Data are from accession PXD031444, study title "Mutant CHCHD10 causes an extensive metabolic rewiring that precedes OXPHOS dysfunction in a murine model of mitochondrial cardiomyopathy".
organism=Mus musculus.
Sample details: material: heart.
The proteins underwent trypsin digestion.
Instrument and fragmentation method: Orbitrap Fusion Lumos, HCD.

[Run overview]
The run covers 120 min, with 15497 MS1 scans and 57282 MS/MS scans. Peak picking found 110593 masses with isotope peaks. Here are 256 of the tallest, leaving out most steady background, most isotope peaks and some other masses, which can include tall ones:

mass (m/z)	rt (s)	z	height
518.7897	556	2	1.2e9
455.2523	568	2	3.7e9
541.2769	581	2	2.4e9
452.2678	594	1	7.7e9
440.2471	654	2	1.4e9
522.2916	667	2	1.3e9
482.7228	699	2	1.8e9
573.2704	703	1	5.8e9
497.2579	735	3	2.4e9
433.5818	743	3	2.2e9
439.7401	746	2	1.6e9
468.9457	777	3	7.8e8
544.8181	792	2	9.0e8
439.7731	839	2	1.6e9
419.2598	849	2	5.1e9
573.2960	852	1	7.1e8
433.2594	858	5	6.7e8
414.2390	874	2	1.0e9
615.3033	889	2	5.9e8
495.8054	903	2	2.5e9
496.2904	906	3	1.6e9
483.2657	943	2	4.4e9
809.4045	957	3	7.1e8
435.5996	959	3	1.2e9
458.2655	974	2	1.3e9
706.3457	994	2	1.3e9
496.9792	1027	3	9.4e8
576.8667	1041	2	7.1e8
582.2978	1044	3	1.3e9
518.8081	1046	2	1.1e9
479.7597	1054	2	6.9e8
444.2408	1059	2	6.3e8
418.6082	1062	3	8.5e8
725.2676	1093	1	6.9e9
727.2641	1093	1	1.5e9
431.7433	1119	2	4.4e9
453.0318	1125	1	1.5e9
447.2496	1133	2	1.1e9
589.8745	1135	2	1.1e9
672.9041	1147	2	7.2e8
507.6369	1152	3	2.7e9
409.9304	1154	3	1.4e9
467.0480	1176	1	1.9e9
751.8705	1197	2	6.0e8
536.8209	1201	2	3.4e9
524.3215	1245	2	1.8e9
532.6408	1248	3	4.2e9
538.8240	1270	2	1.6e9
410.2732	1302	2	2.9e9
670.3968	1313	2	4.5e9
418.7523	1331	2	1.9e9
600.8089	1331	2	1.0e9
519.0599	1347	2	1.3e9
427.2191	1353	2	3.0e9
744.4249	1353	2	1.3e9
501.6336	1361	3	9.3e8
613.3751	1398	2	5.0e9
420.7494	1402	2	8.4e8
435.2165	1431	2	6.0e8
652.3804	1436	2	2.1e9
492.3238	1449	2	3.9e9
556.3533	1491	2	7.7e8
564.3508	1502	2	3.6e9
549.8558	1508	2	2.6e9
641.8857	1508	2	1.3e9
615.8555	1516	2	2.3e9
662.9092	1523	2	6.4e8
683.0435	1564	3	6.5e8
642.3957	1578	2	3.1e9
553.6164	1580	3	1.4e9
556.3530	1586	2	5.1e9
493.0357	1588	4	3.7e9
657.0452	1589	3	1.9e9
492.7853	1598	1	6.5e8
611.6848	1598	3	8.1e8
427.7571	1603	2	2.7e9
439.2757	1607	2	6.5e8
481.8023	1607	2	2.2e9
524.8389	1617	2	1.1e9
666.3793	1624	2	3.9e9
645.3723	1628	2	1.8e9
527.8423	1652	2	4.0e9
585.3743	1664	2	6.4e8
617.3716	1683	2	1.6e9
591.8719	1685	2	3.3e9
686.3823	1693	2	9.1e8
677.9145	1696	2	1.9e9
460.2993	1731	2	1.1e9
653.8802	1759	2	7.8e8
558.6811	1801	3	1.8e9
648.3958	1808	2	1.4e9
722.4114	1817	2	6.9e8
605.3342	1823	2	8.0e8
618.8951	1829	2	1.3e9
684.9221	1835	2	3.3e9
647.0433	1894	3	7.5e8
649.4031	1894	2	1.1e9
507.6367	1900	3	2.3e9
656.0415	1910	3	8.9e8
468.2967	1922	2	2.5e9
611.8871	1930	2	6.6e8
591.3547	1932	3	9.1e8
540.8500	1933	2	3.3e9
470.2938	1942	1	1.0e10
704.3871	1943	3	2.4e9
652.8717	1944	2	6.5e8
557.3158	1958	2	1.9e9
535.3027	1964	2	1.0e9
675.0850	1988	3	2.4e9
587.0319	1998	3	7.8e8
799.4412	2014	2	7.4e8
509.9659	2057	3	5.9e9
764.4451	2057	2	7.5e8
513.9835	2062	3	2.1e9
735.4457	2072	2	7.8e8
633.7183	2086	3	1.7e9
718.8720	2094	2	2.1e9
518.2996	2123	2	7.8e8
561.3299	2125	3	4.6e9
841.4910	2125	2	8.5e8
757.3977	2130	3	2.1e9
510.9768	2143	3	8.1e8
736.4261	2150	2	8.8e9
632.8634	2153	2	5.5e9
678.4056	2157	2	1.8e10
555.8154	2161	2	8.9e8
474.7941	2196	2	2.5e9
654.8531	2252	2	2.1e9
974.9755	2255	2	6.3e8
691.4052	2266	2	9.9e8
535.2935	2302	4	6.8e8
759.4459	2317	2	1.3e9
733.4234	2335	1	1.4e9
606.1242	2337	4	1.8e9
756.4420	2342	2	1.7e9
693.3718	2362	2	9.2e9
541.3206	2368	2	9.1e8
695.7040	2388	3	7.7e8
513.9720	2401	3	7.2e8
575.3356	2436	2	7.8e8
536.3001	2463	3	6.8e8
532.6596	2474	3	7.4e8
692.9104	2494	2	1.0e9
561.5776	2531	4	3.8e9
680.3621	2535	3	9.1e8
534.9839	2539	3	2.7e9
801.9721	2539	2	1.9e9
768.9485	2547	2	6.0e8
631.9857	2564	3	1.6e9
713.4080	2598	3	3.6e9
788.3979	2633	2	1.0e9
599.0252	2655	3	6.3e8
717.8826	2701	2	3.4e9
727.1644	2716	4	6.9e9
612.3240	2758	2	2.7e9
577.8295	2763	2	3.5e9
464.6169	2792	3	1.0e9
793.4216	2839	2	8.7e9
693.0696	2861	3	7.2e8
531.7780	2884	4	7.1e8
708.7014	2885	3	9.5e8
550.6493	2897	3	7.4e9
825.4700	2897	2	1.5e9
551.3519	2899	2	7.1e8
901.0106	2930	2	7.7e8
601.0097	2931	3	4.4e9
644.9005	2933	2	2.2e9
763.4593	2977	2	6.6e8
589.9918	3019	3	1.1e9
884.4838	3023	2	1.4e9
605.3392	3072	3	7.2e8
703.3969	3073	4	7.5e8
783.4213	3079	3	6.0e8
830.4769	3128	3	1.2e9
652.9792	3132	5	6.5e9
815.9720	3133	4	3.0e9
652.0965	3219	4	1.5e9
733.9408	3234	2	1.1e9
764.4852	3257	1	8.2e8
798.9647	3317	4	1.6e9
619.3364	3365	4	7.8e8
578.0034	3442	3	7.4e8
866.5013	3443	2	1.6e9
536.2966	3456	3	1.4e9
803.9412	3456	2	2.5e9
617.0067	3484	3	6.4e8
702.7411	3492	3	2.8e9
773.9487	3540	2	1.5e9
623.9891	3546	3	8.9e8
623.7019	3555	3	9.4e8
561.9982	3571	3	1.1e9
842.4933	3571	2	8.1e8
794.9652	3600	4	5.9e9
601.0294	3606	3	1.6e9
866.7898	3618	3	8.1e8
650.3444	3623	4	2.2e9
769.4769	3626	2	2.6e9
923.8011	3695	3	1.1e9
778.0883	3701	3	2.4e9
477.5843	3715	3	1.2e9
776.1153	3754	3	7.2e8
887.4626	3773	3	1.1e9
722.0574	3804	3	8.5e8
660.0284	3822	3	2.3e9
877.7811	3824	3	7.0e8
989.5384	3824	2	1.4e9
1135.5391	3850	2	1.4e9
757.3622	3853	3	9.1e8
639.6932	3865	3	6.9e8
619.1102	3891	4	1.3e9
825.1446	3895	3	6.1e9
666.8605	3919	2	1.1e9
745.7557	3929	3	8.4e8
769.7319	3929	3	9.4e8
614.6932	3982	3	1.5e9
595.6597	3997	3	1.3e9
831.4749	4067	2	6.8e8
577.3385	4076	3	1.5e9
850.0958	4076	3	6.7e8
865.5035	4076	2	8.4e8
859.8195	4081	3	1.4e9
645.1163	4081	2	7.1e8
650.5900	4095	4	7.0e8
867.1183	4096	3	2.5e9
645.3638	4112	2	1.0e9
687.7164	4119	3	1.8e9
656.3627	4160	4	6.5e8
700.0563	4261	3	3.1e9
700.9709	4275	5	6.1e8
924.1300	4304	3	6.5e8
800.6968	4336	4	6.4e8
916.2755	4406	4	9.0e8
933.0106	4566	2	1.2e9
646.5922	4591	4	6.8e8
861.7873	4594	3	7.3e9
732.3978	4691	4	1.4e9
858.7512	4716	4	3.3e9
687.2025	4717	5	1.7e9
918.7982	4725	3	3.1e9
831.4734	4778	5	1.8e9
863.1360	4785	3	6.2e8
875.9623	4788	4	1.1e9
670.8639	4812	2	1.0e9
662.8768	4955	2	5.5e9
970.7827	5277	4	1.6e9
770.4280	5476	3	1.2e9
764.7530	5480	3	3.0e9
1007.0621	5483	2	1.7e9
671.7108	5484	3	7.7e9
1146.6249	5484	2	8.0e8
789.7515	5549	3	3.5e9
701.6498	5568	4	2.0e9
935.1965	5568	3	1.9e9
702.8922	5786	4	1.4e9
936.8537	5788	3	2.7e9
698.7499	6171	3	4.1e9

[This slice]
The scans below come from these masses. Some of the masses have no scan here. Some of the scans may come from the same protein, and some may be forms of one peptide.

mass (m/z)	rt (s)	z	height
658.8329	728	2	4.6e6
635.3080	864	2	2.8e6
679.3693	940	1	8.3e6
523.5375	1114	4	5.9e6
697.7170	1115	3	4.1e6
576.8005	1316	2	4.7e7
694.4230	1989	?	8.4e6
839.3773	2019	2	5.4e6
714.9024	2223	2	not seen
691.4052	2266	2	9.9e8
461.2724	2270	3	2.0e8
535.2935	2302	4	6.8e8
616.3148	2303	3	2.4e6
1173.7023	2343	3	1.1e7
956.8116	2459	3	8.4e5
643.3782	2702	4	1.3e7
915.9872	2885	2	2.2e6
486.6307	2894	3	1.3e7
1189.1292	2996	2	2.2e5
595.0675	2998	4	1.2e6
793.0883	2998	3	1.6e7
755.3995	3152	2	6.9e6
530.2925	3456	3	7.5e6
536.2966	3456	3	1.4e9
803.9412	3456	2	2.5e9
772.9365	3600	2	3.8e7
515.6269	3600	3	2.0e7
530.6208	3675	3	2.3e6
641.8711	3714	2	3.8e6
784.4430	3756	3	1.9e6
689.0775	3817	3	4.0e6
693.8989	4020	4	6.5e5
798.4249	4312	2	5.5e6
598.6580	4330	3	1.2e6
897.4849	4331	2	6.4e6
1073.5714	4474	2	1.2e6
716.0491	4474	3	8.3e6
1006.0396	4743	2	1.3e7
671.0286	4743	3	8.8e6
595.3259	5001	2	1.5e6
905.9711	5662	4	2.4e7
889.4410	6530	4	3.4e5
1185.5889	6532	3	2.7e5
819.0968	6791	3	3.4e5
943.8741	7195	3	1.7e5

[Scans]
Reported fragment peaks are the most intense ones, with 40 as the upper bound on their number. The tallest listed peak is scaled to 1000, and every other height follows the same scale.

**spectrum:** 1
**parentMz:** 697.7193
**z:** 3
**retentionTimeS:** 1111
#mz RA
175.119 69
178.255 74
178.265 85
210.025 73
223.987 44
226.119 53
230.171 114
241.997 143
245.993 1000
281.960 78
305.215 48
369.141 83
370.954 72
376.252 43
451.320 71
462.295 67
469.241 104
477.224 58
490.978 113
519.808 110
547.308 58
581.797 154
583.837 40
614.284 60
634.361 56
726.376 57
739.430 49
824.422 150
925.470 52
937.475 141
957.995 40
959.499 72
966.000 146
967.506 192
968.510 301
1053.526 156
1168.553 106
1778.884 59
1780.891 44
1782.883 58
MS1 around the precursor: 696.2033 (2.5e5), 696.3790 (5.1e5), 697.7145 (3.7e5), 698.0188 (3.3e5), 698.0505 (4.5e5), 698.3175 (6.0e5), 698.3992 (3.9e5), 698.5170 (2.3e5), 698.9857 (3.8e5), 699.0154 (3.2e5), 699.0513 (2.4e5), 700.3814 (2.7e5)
Putative peptide: (+304.21)-AK(+304.21)DDQTPLHC(+57.02)AAR [strong, 90%]
Identified fragments:
y9: 1053.526
y7: 824.422
b4++: 519.808
y10: 1168.553
y1: 175.119
b3++: 462.295
y5: 614.284
y4: 477.224
b6++: 634.361
y8: 925.470
b8++: 739.430
whole tag: 305.215
b1: 376.252
b5++: 583.837

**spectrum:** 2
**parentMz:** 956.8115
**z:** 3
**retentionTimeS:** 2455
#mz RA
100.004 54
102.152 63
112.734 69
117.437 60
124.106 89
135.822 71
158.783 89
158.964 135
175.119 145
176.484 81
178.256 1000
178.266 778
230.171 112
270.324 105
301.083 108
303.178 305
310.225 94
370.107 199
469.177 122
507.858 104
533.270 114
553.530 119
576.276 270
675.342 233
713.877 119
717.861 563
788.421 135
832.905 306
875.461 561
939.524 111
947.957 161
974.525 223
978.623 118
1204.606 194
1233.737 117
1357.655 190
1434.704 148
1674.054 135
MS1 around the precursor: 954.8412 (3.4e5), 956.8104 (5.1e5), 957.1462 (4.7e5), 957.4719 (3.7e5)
Putative peptide: (+304.21)-RQEVSGTEQDTETEVSLVSGQ(+0.98)QR [moderate, 80%]; or (+304.21)-RQEVSGTEQDTETEVSLVSGQQ(+0.98)R [very weak, 10%]
These differ only in where the modification sits.
Identified fragments (first sequence):
b10++: 717.861
y8: 875.461
b12++: 832.905
y2: 303.178
y5: 576.276
y6: 675.342
y9: 974.525
y11: 1204.606
b14++: 947.957
b10: 1434.704
y1: 175.119
y7: 788.421

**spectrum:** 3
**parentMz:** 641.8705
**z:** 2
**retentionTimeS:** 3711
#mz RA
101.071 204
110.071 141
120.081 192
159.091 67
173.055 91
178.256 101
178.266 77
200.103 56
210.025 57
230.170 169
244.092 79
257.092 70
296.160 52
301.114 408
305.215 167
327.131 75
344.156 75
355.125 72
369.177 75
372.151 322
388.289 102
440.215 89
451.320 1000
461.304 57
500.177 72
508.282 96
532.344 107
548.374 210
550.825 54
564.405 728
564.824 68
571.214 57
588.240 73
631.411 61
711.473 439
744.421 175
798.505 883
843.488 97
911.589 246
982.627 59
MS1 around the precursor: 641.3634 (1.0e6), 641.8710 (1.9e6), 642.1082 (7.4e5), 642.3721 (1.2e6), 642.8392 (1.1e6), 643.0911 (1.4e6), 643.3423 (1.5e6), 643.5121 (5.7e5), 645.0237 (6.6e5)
Putative peptide: GDQALSFLK(+304.21) [very strong, 99%]
Identified fragments:
y1: 451.320
y4: 798.505
y2: 564.405
y3: 711.473
b3: 301.114
b4: 372.151
y5: 911.589
immonium Q: 101.071
immonium F: 120.081
whole tag: 305.215
b2: 173.055
int DQ: 244.092
a4: 344.156
b4-NH3: 355.125
y6: 982.627
int QA: 200.103

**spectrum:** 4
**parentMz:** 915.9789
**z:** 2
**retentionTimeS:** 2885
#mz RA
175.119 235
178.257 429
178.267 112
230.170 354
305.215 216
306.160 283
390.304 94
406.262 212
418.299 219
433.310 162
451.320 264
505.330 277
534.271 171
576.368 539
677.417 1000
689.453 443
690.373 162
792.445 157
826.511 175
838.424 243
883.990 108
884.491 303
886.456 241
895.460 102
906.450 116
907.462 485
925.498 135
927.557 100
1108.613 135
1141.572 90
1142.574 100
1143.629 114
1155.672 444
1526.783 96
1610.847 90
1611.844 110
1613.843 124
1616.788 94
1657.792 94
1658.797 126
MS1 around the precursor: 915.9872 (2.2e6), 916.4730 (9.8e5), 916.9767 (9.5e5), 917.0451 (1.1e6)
Putative peptide: (+304.21)-LGFTSDTDRVEMR [strong, 90%]
Identified fragments:
precursor-NH3++: 907.462
y2: 306.160
y1: 175.119
b1: 418.299
whole tag: 305.215
y4: 534.271
y5: 690.373
b6: 925.498
y7: 906.450
b8 isotope: 1142.574
a1: 390.304
b8: 1141.572
Probably co-isolated: (+304.21)-TVAIHTLDPEK(+304.21) (2+, m/z 916.55): y1 451.320, b2 505.330, b3 576.368, y3 677.417, b4 689.453, y4 792.445, b5 826.511, b6 927.557, y7 1143.629, b8 1155.672

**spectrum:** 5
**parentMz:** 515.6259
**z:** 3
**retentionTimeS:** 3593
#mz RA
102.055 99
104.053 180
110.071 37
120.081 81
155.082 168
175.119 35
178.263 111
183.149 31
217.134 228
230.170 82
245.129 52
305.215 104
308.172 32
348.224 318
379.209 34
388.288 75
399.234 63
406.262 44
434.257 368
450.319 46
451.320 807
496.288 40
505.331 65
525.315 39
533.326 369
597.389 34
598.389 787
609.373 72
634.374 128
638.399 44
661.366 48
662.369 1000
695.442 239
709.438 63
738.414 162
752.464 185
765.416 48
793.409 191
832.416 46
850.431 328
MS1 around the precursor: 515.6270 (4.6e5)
Putative peptide: (+304.21)-EVEMGPFK(+304.21) [very strong, 99%]
Identified fragments:
b3: 662.369
y1: 451.320
y2: 598.389
b2: 533.326
b1: 434.257
b5: 850.431
y3++: 348.224
y3: 695.442
int PF-CO: 217.134
b4: 793.409
y4: 752.464
immonium M: 104.053
int GP: 155.082
a3: 634.374
whole tag: 305.215
immonium E: 102.055
immonium F: 120.081
a2: 505.331
int PF: 245.129
a4: 765.416
b5-H2O: 832.416
a1: 406.262

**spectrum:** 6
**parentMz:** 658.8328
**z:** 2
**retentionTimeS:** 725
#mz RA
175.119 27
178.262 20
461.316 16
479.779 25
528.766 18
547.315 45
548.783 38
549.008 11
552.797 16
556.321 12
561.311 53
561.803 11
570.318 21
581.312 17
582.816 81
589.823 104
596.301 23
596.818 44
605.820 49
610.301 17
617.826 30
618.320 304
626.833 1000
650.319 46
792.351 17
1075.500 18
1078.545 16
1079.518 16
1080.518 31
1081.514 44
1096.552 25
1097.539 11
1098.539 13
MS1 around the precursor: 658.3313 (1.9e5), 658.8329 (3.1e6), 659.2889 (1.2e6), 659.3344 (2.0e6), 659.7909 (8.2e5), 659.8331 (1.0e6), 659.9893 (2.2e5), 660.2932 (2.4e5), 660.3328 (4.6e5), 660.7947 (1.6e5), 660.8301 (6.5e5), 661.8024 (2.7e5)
Putative peptide: (+304.21)-RMMM(+15.99)QSGR [weak, 40%]; or (+304.21)-RMM(+15.99)MQSGR [very weak, 30%]; or (+304.21)-RM(+15.99)MMQSGR [very weak, 15%]
These differ only in where the modification sits.
Identified fragments (first sequence):
precursor-CH4SO++: 626.833
precursor-NH3++: 650.319
y1: 175.119
y7-CH4SO: 792.351
b7-CH4SO: 1078.545
b1: 461.316

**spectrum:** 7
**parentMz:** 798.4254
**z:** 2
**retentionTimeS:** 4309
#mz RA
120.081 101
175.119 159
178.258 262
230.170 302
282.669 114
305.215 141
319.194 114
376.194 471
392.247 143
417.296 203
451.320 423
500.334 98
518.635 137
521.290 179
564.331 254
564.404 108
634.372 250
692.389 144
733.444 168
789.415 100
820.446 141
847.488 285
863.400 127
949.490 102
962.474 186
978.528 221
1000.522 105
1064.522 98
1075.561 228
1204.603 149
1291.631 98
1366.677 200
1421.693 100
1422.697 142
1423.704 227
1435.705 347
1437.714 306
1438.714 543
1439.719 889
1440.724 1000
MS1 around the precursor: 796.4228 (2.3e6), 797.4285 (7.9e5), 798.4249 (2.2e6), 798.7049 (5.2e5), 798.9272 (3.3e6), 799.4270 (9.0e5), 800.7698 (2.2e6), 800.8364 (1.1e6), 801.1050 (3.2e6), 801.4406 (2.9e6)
Putative peptide: (+304.21)-SEIVNMLEGSGR [very strong, 99%]
Identified fragments:
y4: 376.194
b5: 847.488
b3: 634.372
y10: 1075.561
b6: 978.528
y9: 962.474
b2: 521.290
b4: 733.444
y1: 175.119
y11: 1204.603
b1: 392.247
whole tag: 305.215
y8: 863.400
precursor-H2O++: 789.415

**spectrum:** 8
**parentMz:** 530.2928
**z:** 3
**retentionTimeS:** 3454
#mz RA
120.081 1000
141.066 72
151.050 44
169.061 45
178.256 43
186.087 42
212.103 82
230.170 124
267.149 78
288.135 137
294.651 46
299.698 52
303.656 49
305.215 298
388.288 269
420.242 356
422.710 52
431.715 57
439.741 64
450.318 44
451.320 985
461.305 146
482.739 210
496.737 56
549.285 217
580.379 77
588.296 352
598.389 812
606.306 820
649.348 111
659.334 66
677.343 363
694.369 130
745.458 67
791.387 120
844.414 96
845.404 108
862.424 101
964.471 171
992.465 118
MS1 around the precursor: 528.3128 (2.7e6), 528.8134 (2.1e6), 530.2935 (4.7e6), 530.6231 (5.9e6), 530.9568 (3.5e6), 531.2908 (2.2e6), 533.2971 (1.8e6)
Putative peptide: not identified

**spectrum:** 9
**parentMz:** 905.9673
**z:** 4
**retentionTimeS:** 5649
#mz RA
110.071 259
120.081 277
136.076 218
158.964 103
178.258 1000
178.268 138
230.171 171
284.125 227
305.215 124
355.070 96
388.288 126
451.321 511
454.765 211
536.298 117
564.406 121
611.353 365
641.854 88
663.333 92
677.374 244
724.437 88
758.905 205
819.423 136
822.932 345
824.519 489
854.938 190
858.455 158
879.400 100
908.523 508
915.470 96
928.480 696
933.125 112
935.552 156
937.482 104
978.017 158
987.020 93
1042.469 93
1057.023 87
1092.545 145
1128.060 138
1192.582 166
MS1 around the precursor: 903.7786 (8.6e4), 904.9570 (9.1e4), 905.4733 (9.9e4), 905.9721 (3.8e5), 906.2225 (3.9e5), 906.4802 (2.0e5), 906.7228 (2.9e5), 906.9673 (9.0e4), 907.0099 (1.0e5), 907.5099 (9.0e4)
Putative peptide: (+304.21)-ELILEHQDAYQAGTVFPDAFYPSIC(+57.02)K(+304.21) [strong, 90%]
Identified fragments:
b14-H2O++: 928.480
y1: 451.321
y5: 908.523
y2: 611.353
b11++: 822.932
immonium F: 120.081
immonium H: 110.071
b9++: 677.374
int PDA: 284.125
immonium Y: 136.076
y5++: 454.765
b10++: 758.905
b12++: 858.455
b15-H2O++: 978.017
whole tag: 305.215
y6++: 536.298
b14++: 937.482
b15++: 987.020
y3: 724.437
b8++: 641.854
Probably co-isolated: (+304.21)-NEDSEYYK(+304.21)AFQEAAEHFQPYIK(+304.21) (4+, m/z 905.72): y2 564.406, b3 663.333, y4 824.519, b5 879.400, b6 1042.469

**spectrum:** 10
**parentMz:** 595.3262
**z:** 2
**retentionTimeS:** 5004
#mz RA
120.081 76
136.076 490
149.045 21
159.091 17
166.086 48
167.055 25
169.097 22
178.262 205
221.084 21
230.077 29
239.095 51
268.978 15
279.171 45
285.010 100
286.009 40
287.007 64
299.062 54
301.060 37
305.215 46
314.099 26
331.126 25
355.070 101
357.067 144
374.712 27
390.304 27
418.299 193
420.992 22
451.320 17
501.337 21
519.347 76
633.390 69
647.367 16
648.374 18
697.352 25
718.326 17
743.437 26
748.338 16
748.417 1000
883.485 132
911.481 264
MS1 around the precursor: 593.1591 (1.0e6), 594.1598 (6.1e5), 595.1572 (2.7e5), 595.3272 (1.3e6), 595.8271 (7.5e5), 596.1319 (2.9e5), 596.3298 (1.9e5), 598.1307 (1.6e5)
Putative peptide: (+304.21)-ITNDYIF [very strong, 99%]
Identified fragments:
b4: 748.417
immonium Y: 136.076
b5: 911.481
b1: 418.299
a5: 883.485
immonium F: 120.081
b2: 519.347
b3: 633.390
y1: 166.086
whole tag: 305.215
y2: 279.171
int ND: 230.077
a1: 390.304
int TND: 331.126
b2-H2O: 501.337

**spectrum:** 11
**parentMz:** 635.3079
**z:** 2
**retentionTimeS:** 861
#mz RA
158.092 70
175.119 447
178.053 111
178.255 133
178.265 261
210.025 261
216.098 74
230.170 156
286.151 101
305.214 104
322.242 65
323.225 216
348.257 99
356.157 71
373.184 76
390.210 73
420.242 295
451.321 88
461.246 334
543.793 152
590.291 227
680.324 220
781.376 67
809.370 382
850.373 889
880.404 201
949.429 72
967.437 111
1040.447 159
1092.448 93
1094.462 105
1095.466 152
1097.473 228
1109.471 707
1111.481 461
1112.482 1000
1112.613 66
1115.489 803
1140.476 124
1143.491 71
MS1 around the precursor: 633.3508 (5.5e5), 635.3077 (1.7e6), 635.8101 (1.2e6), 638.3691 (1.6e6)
Putative peptide: (+304.21)-DMEEASQR [very strong, 99%]
Identified fragments:
y7: 850.373
y1: 175.119
b4: 809.370
y4: 461.246
b1: 420.242
y5: 590.291
b3: 680.324
b5: 880.404
b6: 967.437
whole tag: 305.214
y2-NH3: 286.151
y3-NH3: 373.184
y3: 390.210
b6-H2O: 949.429
y1-NH3: 158.092
a4: 781.376

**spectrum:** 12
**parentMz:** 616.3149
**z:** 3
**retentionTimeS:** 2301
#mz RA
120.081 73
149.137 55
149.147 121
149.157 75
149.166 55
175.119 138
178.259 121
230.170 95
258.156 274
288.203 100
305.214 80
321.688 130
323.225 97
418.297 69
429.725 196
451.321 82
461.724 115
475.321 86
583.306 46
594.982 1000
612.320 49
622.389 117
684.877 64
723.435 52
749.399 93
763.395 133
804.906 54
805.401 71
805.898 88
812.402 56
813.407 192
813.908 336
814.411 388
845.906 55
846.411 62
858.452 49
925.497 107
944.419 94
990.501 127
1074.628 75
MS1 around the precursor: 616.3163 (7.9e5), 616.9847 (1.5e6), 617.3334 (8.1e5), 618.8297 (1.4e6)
Compared with scan 4, this peptide measures about 15.98 Da heavier. Shared peaks include that scan's b1, b6 and y1.
Putative peptide: (+304.21)-LGFTSDTDRVEM(+15.99)R [very strong, 99%]
Identified fragments:
precursor-CH4SO+++: 594.982
y2-CH4SO: 258.156
y7-CH4SO++: 429.725
y1: 175.119
b11++: 763.395
b3: 622.389
y7++: 461.724
b6: 925.497
b2: 475.321
whole tag: 305.214
immonium F: 120.081
b1: 418.297
b4: 723.435

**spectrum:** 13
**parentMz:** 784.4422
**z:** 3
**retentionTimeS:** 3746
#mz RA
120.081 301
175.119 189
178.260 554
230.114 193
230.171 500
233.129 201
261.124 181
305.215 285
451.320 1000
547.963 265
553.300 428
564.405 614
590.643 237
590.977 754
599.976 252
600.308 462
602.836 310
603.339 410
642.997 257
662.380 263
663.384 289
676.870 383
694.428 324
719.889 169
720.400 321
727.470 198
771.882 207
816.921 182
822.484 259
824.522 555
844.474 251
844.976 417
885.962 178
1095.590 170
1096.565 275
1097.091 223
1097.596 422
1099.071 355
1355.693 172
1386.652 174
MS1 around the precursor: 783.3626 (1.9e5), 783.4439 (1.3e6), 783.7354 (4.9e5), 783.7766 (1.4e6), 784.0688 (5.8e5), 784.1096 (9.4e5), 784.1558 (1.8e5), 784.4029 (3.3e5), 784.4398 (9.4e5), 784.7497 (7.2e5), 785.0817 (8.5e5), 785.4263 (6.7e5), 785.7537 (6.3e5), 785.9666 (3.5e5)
Putative peptide: VIRPLDQPSSFDATPYIK(+304.21) [strong, 90%]
Identified fragments:
y1: 451.320
y2: 564.405
y4: 824.522
b6: 694.428
immonium F: 120.081
whole tag: 305.215
b7: 822.484
y3: 727.470
b12: 1355.693

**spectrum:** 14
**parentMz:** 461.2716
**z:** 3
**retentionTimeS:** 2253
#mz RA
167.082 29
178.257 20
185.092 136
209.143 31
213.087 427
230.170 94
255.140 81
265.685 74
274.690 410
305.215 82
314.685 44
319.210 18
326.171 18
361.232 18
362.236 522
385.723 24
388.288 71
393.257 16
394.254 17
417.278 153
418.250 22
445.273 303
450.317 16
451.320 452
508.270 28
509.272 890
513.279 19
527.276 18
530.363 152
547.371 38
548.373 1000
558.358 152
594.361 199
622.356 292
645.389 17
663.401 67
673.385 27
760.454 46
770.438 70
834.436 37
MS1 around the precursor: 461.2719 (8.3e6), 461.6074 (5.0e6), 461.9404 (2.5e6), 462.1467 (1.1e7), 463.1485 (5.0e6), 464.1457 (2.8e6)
Putative peptide: (+304.21)-GM(+15.99)LPDPK(+304.21) [very strong, 99%]
Identified fragments:
y2: 548.373
b2: 509.272
b1: 362.236
y1: 451.320
int PD: 213.087
y2++: 274.690
b2-CH4SO: 445.273
b3: 622.356
a3: 594.361
b3-CH4SO: 558.358
y2-H2O: 530.363
int PD-CO: 185.092
whole tag: 305.215
b5-CH4SO: 770.438
y3: 663.401
y4: 760.454
b5: 834.436
int LPD: 326.171
y3-H2O: 645.389

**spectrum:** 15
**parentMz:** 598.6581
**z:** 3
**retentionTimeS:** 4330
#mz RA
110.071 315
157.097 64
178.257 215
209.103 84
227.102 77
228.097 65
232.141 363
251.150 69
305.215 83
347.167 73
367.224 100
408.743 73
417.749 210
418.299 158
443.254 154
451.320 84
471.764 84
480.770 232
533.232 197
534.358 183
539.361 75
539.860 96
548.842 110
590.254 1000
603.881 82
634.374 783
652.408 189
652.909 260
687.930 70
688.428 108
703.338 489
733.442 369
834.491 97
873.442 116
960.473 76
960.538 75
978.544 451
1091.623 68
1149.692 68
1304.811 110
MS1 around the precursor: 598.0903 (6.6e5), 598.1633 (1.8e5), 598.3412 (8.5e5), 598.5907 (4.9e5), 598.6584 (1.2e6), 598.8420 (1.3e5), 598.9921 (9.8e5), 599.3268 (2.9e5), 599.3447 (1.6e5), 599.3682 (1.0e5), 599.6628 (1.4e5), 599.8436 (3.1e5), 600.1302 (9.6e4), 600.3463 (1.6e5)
Putative peptide: (+304.21)-ITDVTSGLLGGEDGR [very strong, 99%]
Identified fragments:
y6: 590.254
b3: 634.374
y7: 703.338
b7: 978.544
b4: 733.442
y2: 232.141
y5: 533.232
b1: 418.299
y9: 873.442
b5: 834.491
whole tag: 305.215
y10: 960.473
b7-H2O: 960.538
y3: 347.167
b8: 1091.623

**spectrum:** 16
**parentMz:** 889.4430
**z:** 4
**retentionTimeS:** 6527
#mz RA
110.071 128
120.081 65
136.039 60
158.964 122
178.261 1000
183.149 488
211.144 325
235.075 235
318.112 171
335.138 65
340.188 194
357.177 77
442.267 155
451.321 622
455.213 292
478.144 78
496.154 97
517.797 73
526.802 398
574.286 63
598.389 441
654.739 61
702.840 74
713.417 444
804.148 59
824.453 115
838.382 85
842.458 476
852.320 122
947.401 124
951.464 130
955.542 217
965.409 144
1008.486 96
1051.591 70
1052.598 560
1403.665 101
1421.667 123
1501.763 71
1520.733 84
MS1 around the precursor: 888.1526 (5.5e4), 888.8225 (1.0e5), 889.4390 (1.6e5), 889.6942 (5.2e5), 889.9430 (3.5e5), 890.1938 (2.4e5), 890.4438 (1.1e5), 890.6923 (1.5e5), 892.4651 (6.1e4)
Putative peptide: SM(+15.99)TC(+57.02)PTTGIPEEMLTHIGSVASSVPLEDFK(+304.21) [strong, 90%]
Identified fragments:
y1: 451.321
y6: 1052.598
int IP-CO: 183.149
y4: 842.458
y3: 713.417
y2: 598.389
y6++: 526.802
int IP: 211.144
int PLED: 455.213
b2: 235.075
y5: 955.542
int IPE: 340.188
b3-H2O: 318.112
b9: 965.409
immonium H: 110.071
b9-H2O: 947.401
b27++: 1421.667
b8: 852.320
y4-H2O: 824.453
b4: 496.154
b4-H2O: 478.144
int PTTG: 357.177
y6-H2O++: 517.797
immonium F: 120.081

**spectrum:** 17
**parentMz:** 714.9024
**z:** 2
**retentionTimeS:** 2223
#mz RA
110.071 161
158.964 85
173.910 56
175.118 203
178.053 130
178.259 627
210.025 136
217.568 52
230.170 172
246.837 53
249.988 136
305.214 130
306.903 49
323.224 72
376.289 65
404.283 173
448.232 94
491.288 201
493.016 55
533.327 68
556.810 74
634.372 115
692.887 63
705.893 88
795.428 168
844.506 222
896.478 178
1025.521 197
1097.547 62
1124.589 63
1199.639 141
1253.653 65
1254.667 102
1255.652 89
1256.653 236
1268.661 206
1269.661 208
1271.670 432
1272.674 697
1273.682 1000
Putative peptide: (+304.21)-VETPLHMAAR [very strong, 99%]
Identified fragments:
b5: 844.506
y1: 175.118
b6++: 491.288
y9: 1025.521
y8: 896.478
b1: 404.283
y7: 795.428
immonium H: 110.071
whole tag: 305.214
b3: 634.372
b9: 1254.667
y4: 448.232
precursor-H2O++: 705.893
b7++: 556.810
b2: 533.327
a1: 376.289

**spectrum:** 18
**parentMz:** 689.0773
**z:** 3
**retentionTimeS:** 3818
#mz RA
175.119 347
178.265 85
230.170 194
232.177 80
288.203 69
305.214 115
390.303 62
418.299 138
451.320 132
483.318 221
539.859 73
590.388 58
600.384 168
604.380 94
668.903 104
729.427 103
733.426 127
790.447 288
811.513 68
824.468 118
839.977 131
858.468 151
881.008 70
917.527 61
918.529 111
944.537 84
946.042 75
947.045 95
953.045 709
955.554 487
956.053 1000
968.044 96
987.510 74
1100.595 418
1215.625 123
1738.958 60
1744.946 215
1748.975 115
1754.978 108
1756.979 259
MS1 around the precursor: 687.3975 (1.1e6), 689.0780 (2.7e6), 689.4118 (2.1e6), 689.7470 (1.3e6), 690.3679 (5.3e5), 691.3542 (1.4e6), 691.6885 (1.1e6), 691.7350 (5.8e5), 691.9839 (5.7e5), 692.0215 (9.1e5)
Putative peptide: (+304.21)-LK(+304.21)DLEEENVVLR [very strong, 99%]
Identified fragments:
y9: 1100.595
y1: 175.119
b8++: 790.447
b3++: 483.318
y5: 600.384
y7: 858.468
b1: 418.299
b9++: 839.977
b7++: 733.426
y10: 1215.625
y11++: 824.468
whole tag: 305.214
b6++: 668.903
y6: 729.427
b5++: 604.380
y8: 987.510
b4++: 539.859
b10-NH3++: 881.008
y2: 288.203
a1: 390.303

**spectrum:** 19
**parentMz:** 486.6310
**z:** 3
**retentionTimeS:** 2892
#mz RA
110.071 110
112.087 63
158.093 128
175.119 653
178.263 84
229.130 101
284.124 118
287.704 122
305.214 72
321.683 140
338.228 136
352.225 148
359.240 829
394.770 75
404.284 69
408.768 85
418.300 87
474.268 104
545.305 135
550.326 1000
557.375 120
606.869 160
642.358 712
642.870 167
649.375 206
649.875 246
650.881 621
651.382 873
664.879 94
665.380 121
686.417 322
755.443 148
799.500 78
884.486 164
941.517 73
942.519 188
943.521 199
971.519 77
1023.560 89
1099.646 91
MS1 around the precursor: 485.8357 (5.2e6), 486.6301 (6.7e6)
Putative peptide: (+304.21)-LRELPADLAR [very strong, 99%]
Identified fragments:
b7++: 550.326
y3: 359.240
y6: 642.358
y1: 175.119
b3-NH3: 686.417
y8: 884.486
b8++: 606.869
y7: 755.443
b3++: 352.225
y6++: 321.683
y5: 545.305
y1-NH3: 158.093
b2++: 287.704
b2-NH3: 557.375
int PAD: 284.124
y4: 474.268
y2-NH3: 229.130
b7: 1099.646
y9-NH3: 1023.560
b1: 418.300
b4++: 408.768
b4-NH3: 799.500
whole tag: 305.214
immonium R-NH3: 112.087

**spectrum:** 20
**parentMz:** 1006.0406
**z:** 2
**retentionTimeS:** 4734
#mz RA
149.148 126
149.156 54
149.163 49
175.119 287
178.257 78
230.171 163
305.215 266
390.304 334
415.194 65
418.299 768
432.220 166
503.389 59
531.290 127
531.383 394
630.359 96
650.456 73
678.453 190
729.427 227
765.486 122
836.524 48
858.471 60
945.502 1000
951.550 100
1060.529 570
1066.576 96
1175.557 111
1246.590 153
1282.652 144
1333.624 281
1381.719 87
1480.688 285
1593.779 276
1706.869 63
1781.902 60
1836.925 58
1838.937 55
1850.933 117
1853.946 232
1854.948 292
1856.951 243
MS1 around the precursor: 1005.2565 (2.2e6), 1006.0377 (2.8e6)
Putative peptide: (+304.21)-LLFSADDSEVVVGAER [very strong, 99%]
Identified fragments:
y9: 945.502
b1: 418.299
y10: 1060.529
b2: 531.383
a1: 390.304
y1: 175.119
y14: 1480.688
y13: 1333.624
y15: 1593.779
whole tag: 305.215
y7: 729.427
b3: 678.453
y4: 432.220
y12: 1246.590
b9: 1282.652
y5: 531.290
b4: 765.486
y11: 1175.557
b6: 951.550
y6: 630.359
b7: 1066.576
b10: 1381.719
a3: 650.456
y4-NH3: 415.194
y8: 858.471
a2: 503.389
b5: 836.524

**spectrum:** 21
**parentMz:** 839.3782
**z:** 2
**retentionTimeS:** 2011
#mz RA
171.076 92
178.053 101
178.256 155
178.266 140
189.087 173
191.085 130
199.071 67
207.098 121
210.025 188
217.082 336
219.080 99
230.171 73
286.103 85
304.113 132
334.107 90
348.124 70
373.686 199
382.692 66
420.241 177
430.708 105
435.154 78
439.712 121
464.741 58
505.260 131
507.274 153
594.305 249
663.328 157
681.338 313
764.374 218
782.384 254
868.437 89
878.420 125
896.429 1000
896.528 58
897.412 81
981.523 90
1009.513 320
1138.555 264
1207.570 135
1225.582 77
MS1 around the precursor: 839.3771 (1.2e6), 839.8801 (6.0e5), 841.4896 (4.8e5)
Putative peptide: (+304.21)-DSSSTNLESMDTS [very strong, 99%]
Identified fragments:
b6: 896.429
int ES: 217.082
b7: 1009.513
b4: 681.338
b8: 1138.555
b5: 782.384
b3: 594.305
b5-H2O: 764.374
b1: 420.241
y2-H2O: 189.087
b4-H2O: 663.328
b2: 507.274
b9-H2O: 1207.570
y3-H2O: 304.113
int SM-CO: 191.085
b6-H2O: 878.420
y2: 207.098
int SM: 219.080
int SMD: 334.107
a7: 981.523
a6: 868.437
y4-H2O: 435.154
b9: 1225.582
int ESM: 348.124
int ES-H2O: 199.071

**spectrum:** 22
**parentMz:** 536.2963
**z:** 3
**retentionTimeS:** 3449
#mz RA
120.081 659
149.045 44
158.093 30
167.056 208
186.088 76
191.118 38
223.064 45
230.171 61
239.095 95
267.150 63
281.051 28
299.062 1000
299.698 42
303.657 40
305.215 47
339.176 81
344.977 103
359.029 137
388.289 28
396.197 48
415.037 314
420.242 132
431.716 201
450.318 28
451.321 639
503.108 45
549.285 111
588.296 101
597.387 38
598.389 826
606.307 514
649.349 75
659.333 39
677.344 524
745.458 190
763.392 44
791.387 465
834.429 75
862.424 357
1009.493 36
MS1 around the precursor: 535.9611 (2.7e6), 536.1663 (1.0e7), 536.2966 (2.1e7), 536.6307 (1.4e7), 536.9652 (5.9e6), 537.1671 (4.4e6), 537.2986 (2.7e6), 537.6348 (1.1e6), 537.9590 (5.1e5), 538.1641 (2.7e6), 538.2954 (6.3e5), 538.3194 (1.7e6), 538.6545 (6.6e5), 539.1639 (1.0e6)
Putative peptide: (+304.21)-DEGANAFFK(+304.21) [very strong, 99%]
Identified fragments:
y2: 598.389
immonium F: 120.081
y1: 451.321
b4: 677.344
b3: 606.307
b5: 791.387
b6: 862.424
y3: 745.458
b1: 420.242
b2: 549.285
b3-H2O: 588.296
int AN: 186.088
a4: 649.349
a6: 834.429
whole tag: 305.215
a5: 763.392
y2++: 299.698
b4-H2O: 659.333
b7: 1009.493
int AN-CO: 158.093

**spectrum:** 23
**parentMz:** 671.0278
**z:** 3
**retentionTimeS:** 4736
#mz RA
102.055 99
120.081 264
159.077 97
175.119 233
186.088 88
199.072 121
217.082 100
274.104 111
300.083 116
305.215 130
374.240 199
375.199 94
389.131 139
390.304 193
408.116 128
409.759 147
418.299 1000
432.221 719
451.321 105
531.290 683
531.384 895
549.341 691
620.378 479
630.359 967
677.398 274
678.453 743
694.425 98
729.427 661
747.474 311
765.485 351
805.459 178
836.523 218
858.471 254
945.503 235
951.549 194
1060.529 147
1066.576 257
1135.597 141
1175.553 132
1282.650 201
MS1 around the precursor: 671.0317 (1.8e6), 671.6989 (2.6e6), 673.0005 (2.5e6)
Same neutral mass as scan 20, in a different charge state and at about the same time. Recurring here: scan 20's y4, y5, y6, y7, y8, y9, y10 and y11.
Putative peptide: (+304.21)-LLFSADDSEVVVGAER [very strong, 99%]
Identified fragments:
b1: 418.299
y6: 630.359
b2: 531.384
b3: 678.453
y4: 432.221
y5: 531.290
y7: 729.427
b4: 765.485
b4-H2O: 747.474
immonium F: 120.081
b7: 1066.576
y8: 858.471
y9: 945.503
y1: 175.119
b5: 836.523
b9: 1282.650
b6: 951.549
a1: 390.304
y10: 1060.529
b8-H2O: 1135.597
int SADD: 389.131
y11: 1175.553
whole tag: 305.215
int SE-H2O: 199.072
int SAD: 274.104
int SE: 217.082
immonium E: 102.055
int SA: 159.077
y3: 375.199

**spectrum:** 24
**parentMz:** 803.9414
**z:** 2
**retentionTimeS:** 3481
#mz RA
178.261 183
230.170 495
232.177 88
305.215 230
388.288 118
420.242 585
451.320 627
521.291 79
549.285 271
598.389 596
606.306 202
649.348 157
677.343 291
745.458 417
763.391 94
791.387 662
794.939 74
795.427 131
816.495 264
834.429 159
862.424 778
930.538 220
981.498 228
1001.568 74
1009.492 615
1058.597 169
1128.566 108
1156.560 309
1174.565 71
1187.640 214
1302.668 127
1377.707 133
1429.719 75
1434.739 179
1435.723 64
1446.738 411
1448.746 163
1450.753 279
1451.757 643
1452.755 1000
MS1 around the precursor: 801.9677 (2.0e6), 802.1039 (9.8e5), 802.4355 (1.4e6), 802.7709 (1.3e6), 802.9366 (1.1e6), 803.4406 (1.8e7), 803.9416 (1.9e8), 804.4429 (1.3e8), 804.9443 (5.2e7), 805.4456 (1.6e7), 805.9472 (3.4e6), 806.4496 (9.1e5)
The same neutral mass as scan 22, in a different charge state. Recurring here: scan 22's b3, b4, b5, b6, b7, y1, y2 and y3.
Putative peptide: (+304.21)-DEGANAFFK(+304.21) [very strong, 99%]
Identified fragments:
b6: 862.424
b5: 791.387
y1: 451.320
b7: 1009.492
y2: 598.389
b1: 420.242
y3: 745.458
b8: 1156.560
b4: 677.343
b2: 549.285
y4: 816.495
whole tag: 305.215
a7: 981.498
y5: 930.538
y8: 1187.640
b3: 606.306
y7: 1058.597
a6: 834.429
a4: 649.348
precursor-NH3++: 795.427
a8: 1128.566
a5: 763.391
a2: 521.291
precursor-H2O++: 794.939
y6: 1001.568

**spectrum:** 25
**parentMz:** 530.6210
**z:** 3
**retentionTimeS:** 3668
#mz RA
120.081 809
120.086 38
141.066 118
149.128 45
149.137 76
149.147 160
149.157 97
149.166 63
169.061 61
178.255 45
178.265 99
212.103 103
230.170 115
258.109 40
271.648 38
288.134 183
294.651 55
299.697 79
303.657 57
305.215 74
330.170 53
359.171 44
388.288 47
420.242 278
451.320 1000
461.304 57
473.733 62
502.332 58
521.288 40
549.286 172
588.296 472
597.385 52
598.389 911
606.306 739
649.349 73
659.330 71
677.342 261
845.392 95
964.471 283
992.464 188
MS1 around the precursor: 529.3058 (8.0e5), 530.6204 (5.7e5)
Compared with scan 22, the neutral mass is about 17.03 Da lighter. Shared peaks include scan 22's b1, b2, b3, b4, y1, y2 and y2++. Moved by the same mass: scan 22's b6 to 845.392, b7 to 992.464.
Putative peptide: (+304.21)-DEGAN(-17.03)AFFK(+304.21) [moderate, 75%]
Identified fragments:
y1: 451.320
y2: 598.389
immonium F: 120.081
b3: 606.306
b3-H2O: 588.296
a7: 964.471
b1: 420.242
b4: 677.342
b7: 992.464
b2: 549.286
int AN(-17.03)-CO: 141.066
b6: 845.392
y2++: 299.697
whole tag: 305.215
a4: 649.349
b4-H2O: 659.330
int AN(-17.03): 169.061
y7++: 521.288
int EGA: 258.109

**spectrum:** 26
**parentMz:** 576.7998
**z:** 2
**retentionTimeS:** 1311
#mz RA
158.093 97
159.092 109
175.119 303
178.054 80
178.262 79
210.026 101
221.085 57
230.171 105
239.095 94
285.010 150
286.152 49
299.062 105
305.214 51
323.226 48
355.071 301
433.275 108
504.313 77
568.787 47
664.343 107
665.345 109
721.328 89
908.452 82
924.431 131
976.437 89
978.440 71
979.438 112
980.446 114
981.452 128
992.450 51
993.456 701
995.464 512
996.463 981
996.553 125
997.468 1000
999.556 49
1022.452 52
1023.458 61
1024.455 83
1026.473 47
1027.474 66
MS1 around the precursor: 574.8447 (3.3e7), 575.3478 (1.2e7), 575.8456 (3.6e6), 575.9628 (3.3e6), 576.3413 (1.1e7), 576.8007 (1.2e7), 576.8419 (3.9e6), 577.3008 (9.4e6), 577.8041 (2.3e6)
Putative peptide: (+304.21)-QAC(+57.02)WGAR [strong, 90%]
Identified fragments:
y1: 175.119
immonium W: 159.092
b1: 433.275
b3: 664.343
y1-NH3: 158.093
b2: 504.313
whole tag: 305.214
y3-NH3: 286.152

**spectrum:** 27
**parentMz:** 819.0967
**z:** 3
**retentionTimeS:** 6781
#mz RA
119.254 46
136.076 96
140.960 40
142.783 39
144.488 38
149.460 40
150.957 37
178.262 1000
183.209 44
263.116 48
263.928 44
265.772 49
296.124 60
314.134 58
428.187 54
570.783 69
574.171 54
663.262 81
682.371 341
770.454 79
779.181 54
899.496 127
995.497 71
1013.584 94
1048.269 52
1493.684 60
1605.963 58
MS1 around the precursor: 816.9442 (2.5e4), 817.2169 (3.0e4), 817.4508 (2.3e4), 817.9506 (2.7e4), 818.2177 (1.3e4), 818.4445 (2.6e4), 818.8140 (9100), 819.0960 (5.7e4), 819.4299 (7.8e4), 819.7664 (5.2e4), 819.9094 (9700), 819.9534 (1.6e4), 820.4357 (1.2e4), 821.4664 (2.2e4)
Putative peptide: (+304.21)-DYVPDTYADVIEALSNPIR [weak, 60%]
Identified fragments:
b3: 682.371
y8: 899.496
immonium Y: 136.076
int PDTYAD: 663.262
y7: 770.454
b6: 995.497
int PDT-H2O: 296.124
int PDT: 314.134

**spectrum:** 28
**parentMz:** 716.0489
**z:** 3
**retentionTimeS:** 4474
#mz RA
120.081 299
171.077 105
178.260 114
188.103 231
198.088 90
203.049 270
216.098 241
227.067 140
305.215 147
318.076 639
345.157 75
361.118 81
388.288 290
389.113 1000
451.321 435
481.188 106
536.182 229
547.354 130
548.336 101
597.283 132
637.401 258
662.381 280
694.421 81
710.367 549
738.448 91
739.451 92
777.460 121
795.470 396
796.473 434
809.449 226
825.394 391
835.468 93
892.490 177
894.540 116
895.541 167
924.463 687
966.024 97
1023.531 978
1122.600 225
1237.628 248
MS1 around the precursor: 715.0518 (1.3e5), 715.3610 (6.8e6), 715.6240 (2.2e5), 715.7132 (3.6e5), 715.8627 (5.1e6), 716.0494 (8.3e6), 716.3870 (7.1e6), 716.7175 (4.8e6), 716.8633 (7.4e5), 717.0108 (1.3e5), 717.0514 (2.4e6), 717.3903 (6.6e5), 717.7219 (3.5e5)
Putative peptide: NTFNK(+304.21)DVVVDLVC(+57.02)YR [very strong, 99%]
Identified fragments:
y8: 1023.531
y7: 924.463
y5: 710.367
int TFNK(+304.21): 795.470
y6: 825.394
immonium F: 120.081
int NK(+304.21)D: 662.381
y10: 1237.628
b2: 216.098
a2: 188.103
int FNK(+304.21)D: 809.449
y9: 1122.600
y12++: 892.490
whole tag: 305.215
y4: 597.283
int NK(+304.21): 547.354
y3-NH3: 481.188
int K(+304.21)D: 548.336
y13++: 966.024
y11++: 835.468
b2-H2O: 198.088
int FNK(+304.21): 694.421
b3-H2O: 345.157

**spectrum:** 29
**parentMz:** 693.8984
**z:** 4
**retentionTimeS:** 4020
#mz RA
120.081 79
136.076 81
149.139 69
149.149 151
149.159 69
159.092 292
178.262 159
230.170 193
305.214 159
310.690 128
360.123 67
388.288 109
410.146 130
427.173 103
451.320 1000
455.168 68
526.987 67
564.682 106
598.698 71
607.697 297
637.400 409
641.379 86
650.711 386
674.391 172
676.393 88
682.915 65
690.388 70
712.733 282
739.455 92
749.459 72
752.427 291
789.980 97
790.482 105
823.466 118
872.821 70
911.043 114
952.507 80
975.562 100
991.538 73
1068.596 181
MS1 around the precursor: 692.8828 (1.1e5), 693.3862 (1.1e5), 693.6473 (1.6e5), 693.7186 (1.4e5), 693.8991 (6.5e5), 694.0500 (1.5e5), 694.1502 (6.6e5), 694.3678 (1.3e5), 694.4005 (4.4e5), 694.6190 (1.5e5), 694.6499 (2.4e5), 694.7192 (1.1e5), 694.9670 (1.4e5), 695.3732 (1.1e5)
Putative peptide: (+304.21)-RNDK(+304.21)ELLTLEEADWK(+304.21) [very strong, 99%]
Identified fragments:
y1: 451.320
y2: 637.400
b11+++: 650.711
b10+++: 607.697
immonium W: 159.092
y3: 752.427
b13+++: 712.733
b13++: 1068.596
b12+++: 674.391
whole tag: 305.214
y2-NH3++: 310.690
y4: 823.466
b10++: 911.043
b9+++: 564.682
b8++ isotope: 790.482
b11++: 975.562
b8++: 789.980
b7++: 739.455
y5: 952.507
b3: 690.388
b8+++: 526.987
b6++: 682.915

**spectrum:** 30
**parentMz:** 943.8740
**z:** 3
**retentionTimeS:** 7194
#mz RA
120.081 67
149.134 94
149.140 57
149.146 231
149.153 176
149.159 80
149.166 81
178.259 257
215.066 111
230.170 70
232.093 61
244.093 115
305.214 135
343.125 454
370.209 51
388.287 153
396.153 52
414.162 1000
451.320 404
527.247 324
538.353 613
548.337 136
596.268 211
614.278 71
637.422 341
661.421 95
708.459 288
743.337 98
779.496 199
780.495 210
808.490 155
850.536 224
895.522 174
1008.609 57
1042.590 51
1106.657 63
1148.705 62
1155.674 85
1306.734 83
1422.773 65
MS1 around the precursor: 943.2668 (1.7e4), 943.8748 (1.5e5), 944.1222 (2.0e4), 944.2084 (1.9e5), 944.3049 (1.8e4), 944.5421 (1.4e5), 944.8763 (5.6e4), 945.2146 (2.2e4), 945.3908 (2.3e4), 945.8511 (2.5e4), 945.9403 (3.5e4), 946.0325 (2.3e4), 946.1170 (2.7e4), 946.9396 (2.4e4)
Putative peptide: (+42.01)-GDQALSFLK(+304.21)DFLAGGIAAAVSK(+304.21) [very strong, 99%]
Identified fragments:
b4: 414.162
y2: 538.353
b3: 343.125
y1: 451.320
y3: 637.422
b5: 527.247
y4: 708.459
y6: 850.536
b6-H2O: 596.268
int SFLK(+304.21): 780.495
y5: 779.496
int FLK(+304.21)D: 808.490
int K(+304.21)D: 548.337
whole tag: 305.214
int DQ: 244.093
b2: 215.066
b7-H2O: 743.337
int LK(+304.21)D: 661.421
b9: 1306.734
b6: 614.278
immonium F: 120.081
y10: 1148.705
b4-H2O: 396.153

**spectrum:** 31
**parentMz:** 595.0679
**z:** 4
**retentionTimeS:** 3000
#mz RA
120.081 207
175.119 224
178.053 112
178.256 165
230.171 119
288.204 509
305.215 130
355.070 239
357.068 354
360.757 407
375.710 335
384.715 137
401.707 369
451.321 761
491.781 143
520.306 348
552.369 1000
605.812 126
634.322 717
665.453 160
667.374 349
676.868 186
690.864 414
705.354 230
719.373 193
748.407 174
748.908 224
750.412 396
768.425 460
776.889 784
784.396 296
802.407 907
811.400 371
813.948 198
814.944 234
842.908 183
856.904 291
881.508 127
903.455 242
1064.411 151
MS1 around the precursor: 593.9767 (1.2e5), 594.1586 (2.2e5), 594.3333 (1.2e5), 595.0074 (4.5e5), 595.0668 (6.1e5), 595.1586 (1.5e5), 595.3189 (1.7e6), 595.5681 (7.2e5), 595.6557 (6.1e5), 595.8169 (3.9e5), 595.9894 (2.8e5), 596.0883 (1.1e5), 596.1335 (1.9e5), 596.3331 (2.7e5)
Putative peptide: (+304.21)-GSSQREFNGLGDC(+57.02)LTK(+304.21) [very strong, 99%]
Identified fragments:
y2: 552.369
b12++: 776.889
y1: 451.321
b9++: 634.322
b10++: 690.864
b13++: 856.904
immonium F: 120.081
b11++: 719.373
y3: 665.453
whole tag: 305.215
b8++: 605.812

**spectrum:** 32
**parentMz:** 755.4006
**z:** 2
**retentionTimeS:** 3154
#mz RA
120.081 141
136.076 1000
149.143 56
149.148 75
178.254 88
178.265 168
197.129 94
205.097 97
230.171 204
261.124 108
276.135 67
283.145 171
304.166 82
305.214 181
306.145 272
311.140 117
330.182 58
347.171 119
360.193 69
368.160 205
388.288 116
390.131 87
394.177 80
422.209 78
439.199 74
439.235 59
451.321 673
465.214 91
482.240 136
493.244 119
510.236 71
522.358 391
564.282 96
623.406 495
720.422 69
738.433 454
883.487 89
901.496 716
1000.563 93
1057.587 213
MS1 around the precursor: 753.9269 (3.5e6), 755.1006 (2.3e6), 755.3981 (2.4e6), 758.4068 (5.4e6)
Putative peptide: AAYFGVYDTAK(+304.21) [very strong, 99%]
Identified fragments:
immonium Y: 136.076
y5: 901.496
y1: 451.321
y3: 623.406
y4: 738.433
y2: 522.358
b3: 306.145
y7: 1057.587
int YFG: 368.160
whole tag: 305.214
int YF-CO: 283.145
immonium F: 120.081
a5: 482.240
int YF: 311.140
int FG: 205.097
y6: 1000.563
y5-H2O: 883.487
int FGV: 304.166
int AYFG: 439.199
b5: 510.236
y4-H2O: 720.422

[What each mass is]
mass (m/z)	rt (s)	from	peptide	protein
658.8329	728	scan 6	(+304.21)-RMMM(+15.99)QSGR (site uncertain)	Slc25a4 (or a close relative)
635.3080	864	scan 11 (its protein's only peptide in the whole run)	(+304.21)-DMEEASQR	Cdkn1b (rests on one peptide)
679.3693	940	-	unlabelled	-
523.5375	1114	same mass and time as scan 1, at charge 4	(+304.21)-AK(+304.21)DDQTPLHC(+57.02)AAR	Ank1
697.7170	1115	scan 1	(+304.21)-AK(+304.21)DDQTPLHC(+57.02)AAR	Ank1
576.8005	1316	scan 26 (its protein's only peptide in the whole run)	(+304.21)-QAC(+57.02)WGAR	Coa6 (rests on one peptide)
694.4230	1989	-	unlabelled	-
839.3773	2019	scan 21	(+304.21)-DSSSTNLESMDTS	Cand1
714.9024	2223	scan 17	(+304.21)-VETPLHMAAR	Ank1
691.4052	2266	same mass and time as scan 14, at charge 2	(+304.21)-GM(+15.99)LPDPK(+304.21)	Slc25a4 (or a close relative)
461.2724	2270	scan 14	(+304.21)-GM(+15.99)LPDPK(+304.21)	Slc25a4 (or a close relative)
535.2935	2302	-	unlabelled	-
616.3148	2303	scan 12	(+304.21)-LGFTSDTDRVEM(+15.99)R	Ank1
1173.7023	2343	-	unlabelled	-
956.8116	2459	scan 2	(+304.21)-RQEVSGTEQDTETEVSLVSGQ(+0.98)QR (site uncertain)	Ank1
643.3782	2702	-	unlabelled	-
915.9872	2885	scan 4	(+304.21)-LGFTSDTDRVEMR	Ank1
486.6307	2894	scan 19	(+304.21)-LRELPADLAR	Lrrc47
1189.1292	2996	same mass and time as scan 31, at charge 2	(+304.21)-GSSQREFNGLGDC(+57.02)LTK(+304.21)	Slc25a4
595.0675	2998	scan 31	(+304.21)-GSSQREFNGLGDC(+57.02)LTK(+304.21)	Slc25a4
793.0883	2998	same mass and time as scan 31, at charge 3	(+304.21)-GSSQREFNGLGDC(+57.02)LTK(+304.21)	Slc25a4
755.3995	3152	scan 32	AAYFGVYDTAK(+304.21)	Slc25a4
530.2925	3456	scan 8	unlabelled	-
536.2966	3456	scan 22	(+304.21)-DEGANAFFK(+304.21)	Slc25a4
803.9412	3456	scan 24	(+304.21)-DEGANAFFK(+304.21)	Slc25a4
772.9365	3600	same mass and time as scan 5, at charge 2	(+304.21)-EVEMGPFK(+304.21)	Cand1 (or a close relative)
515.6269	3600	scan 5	(+304.21)-EVEMGPFK(+304.21)	Cand1 (or a close relative)
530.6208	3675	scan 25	(+304.21)-DEGAN(-17.03)AFFK(+304.21) (uncertain)	Slc25a4, if the peptide is right
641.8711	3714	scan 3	GDQALSFLK(+304.21)	Slc25a4
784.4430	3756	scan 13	VIRPLDQPSSFDATPYIK(+304.21)	Cand1
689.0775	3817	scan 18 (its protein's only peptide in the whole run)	(+304.21)-LK(+304.21)DLEEENVVLR	Trak1 (rests on one peptide)
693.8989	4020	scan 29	(+304.21)-RNDK(+304.21)ELLTLEEADWK(+304.21)	Gpld1
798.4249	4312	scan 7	(+304.21)-SEIVNMLEGSGR	Ank1
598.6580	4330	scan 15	(+304.21)-ITDVTSGLLGGEDGR	Gpld1
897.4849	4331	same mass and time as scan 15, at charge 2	(+304.21)-ITDVTSGLLGGEDGR	Gpld1
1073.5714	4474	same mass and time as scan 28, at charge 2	NTFNK(+304.21)DVVVDLVC(+57.02)YR	Ogdhl
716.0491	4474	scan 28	NTFNK(+304.21)DVVVDLVC(+57.02)YR	Ogdhl
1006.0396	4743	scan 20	(+304.21)-LLFSADDSEVVVGAER	Sgcd
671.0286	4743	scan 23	(+304.21)-LLFSADDSEVVVGAER	Sgcd
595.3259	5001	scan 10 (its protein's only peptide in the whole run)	(+304.21)-ITNDYIF	Kct2 (or a close relative) (rests on one peptide)
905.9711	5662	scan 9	(+304.21)-ELILEHQDAYQAGTVFPDAFYPSIC(+57.02)K(+304.21)	Gpld1
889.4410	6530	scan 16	SM(+15.99)TC(+57.02)PTTGIPEEMLTHIGSVASSVPLEDFK(+304.21)	Ogdhl
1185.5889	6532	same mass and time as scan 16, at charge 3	SM(+15.99)TC(+57.02)PTTGIPEEMLTHIGSVASSVPLEDFK(+304.21)	Ogdhl
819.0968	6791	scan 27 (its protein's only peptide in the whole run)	(+304.21)-DYVPDTYADVIEALSNPIR (uncertain)	Plcb1, if the peptide is right (rests on one peptide)
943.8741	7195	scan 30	(+42.01)-GDQALSFLK(+304.21)DFLAGGIAAAVSK(+304.21)	Slc25a4

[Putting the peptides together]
- Scans 1, 2, 4, 7, 12 and 17: 5 peptides of Ankyrin-1 (Ank1, Q02357). These scans cover residues 433-442, 463-475, 1390-1402, 1473-1484 and 1645-1667 of its 1862 residues.
- Scans 3, 6, 14, 22, 24, 30, 31 and 32: 7 peptides of ADP/ATP translocase 1 (Slc25a4, P48962). These scans cover residues 2-23, 148-163, 189-206, 237-244 and 264-272 of its 298 residues. 2 of the peptides could also come from a close relative. Scan 25 may belong here too.
- Scans 5, 13 and 21: 3 peptides of Cullin-associated NEDD8-dissociated protein 1 (Cand1, Q6ZQ38). These scans cover residues 549-566, 1065-1072 and 1218-1230 of its 1230 residues. 1 of the peptides could also come from a close relative.
- Scans 9, 15 and 29: 3 peptides of Phosphatidylinositol-glycan-specific phospholipase D (Gpld1, O70362). These scans cover residues 51-76, 551-565 and 740-754 of its 837 residues.
- Scans 16 and 28: 2 peptides of 2-oxoglutarate dehydrogenase-like, mitochondrial (Ogdhl, B2RXT3). These scans cover residues 482-496 and 588-617 of its 1010 residues.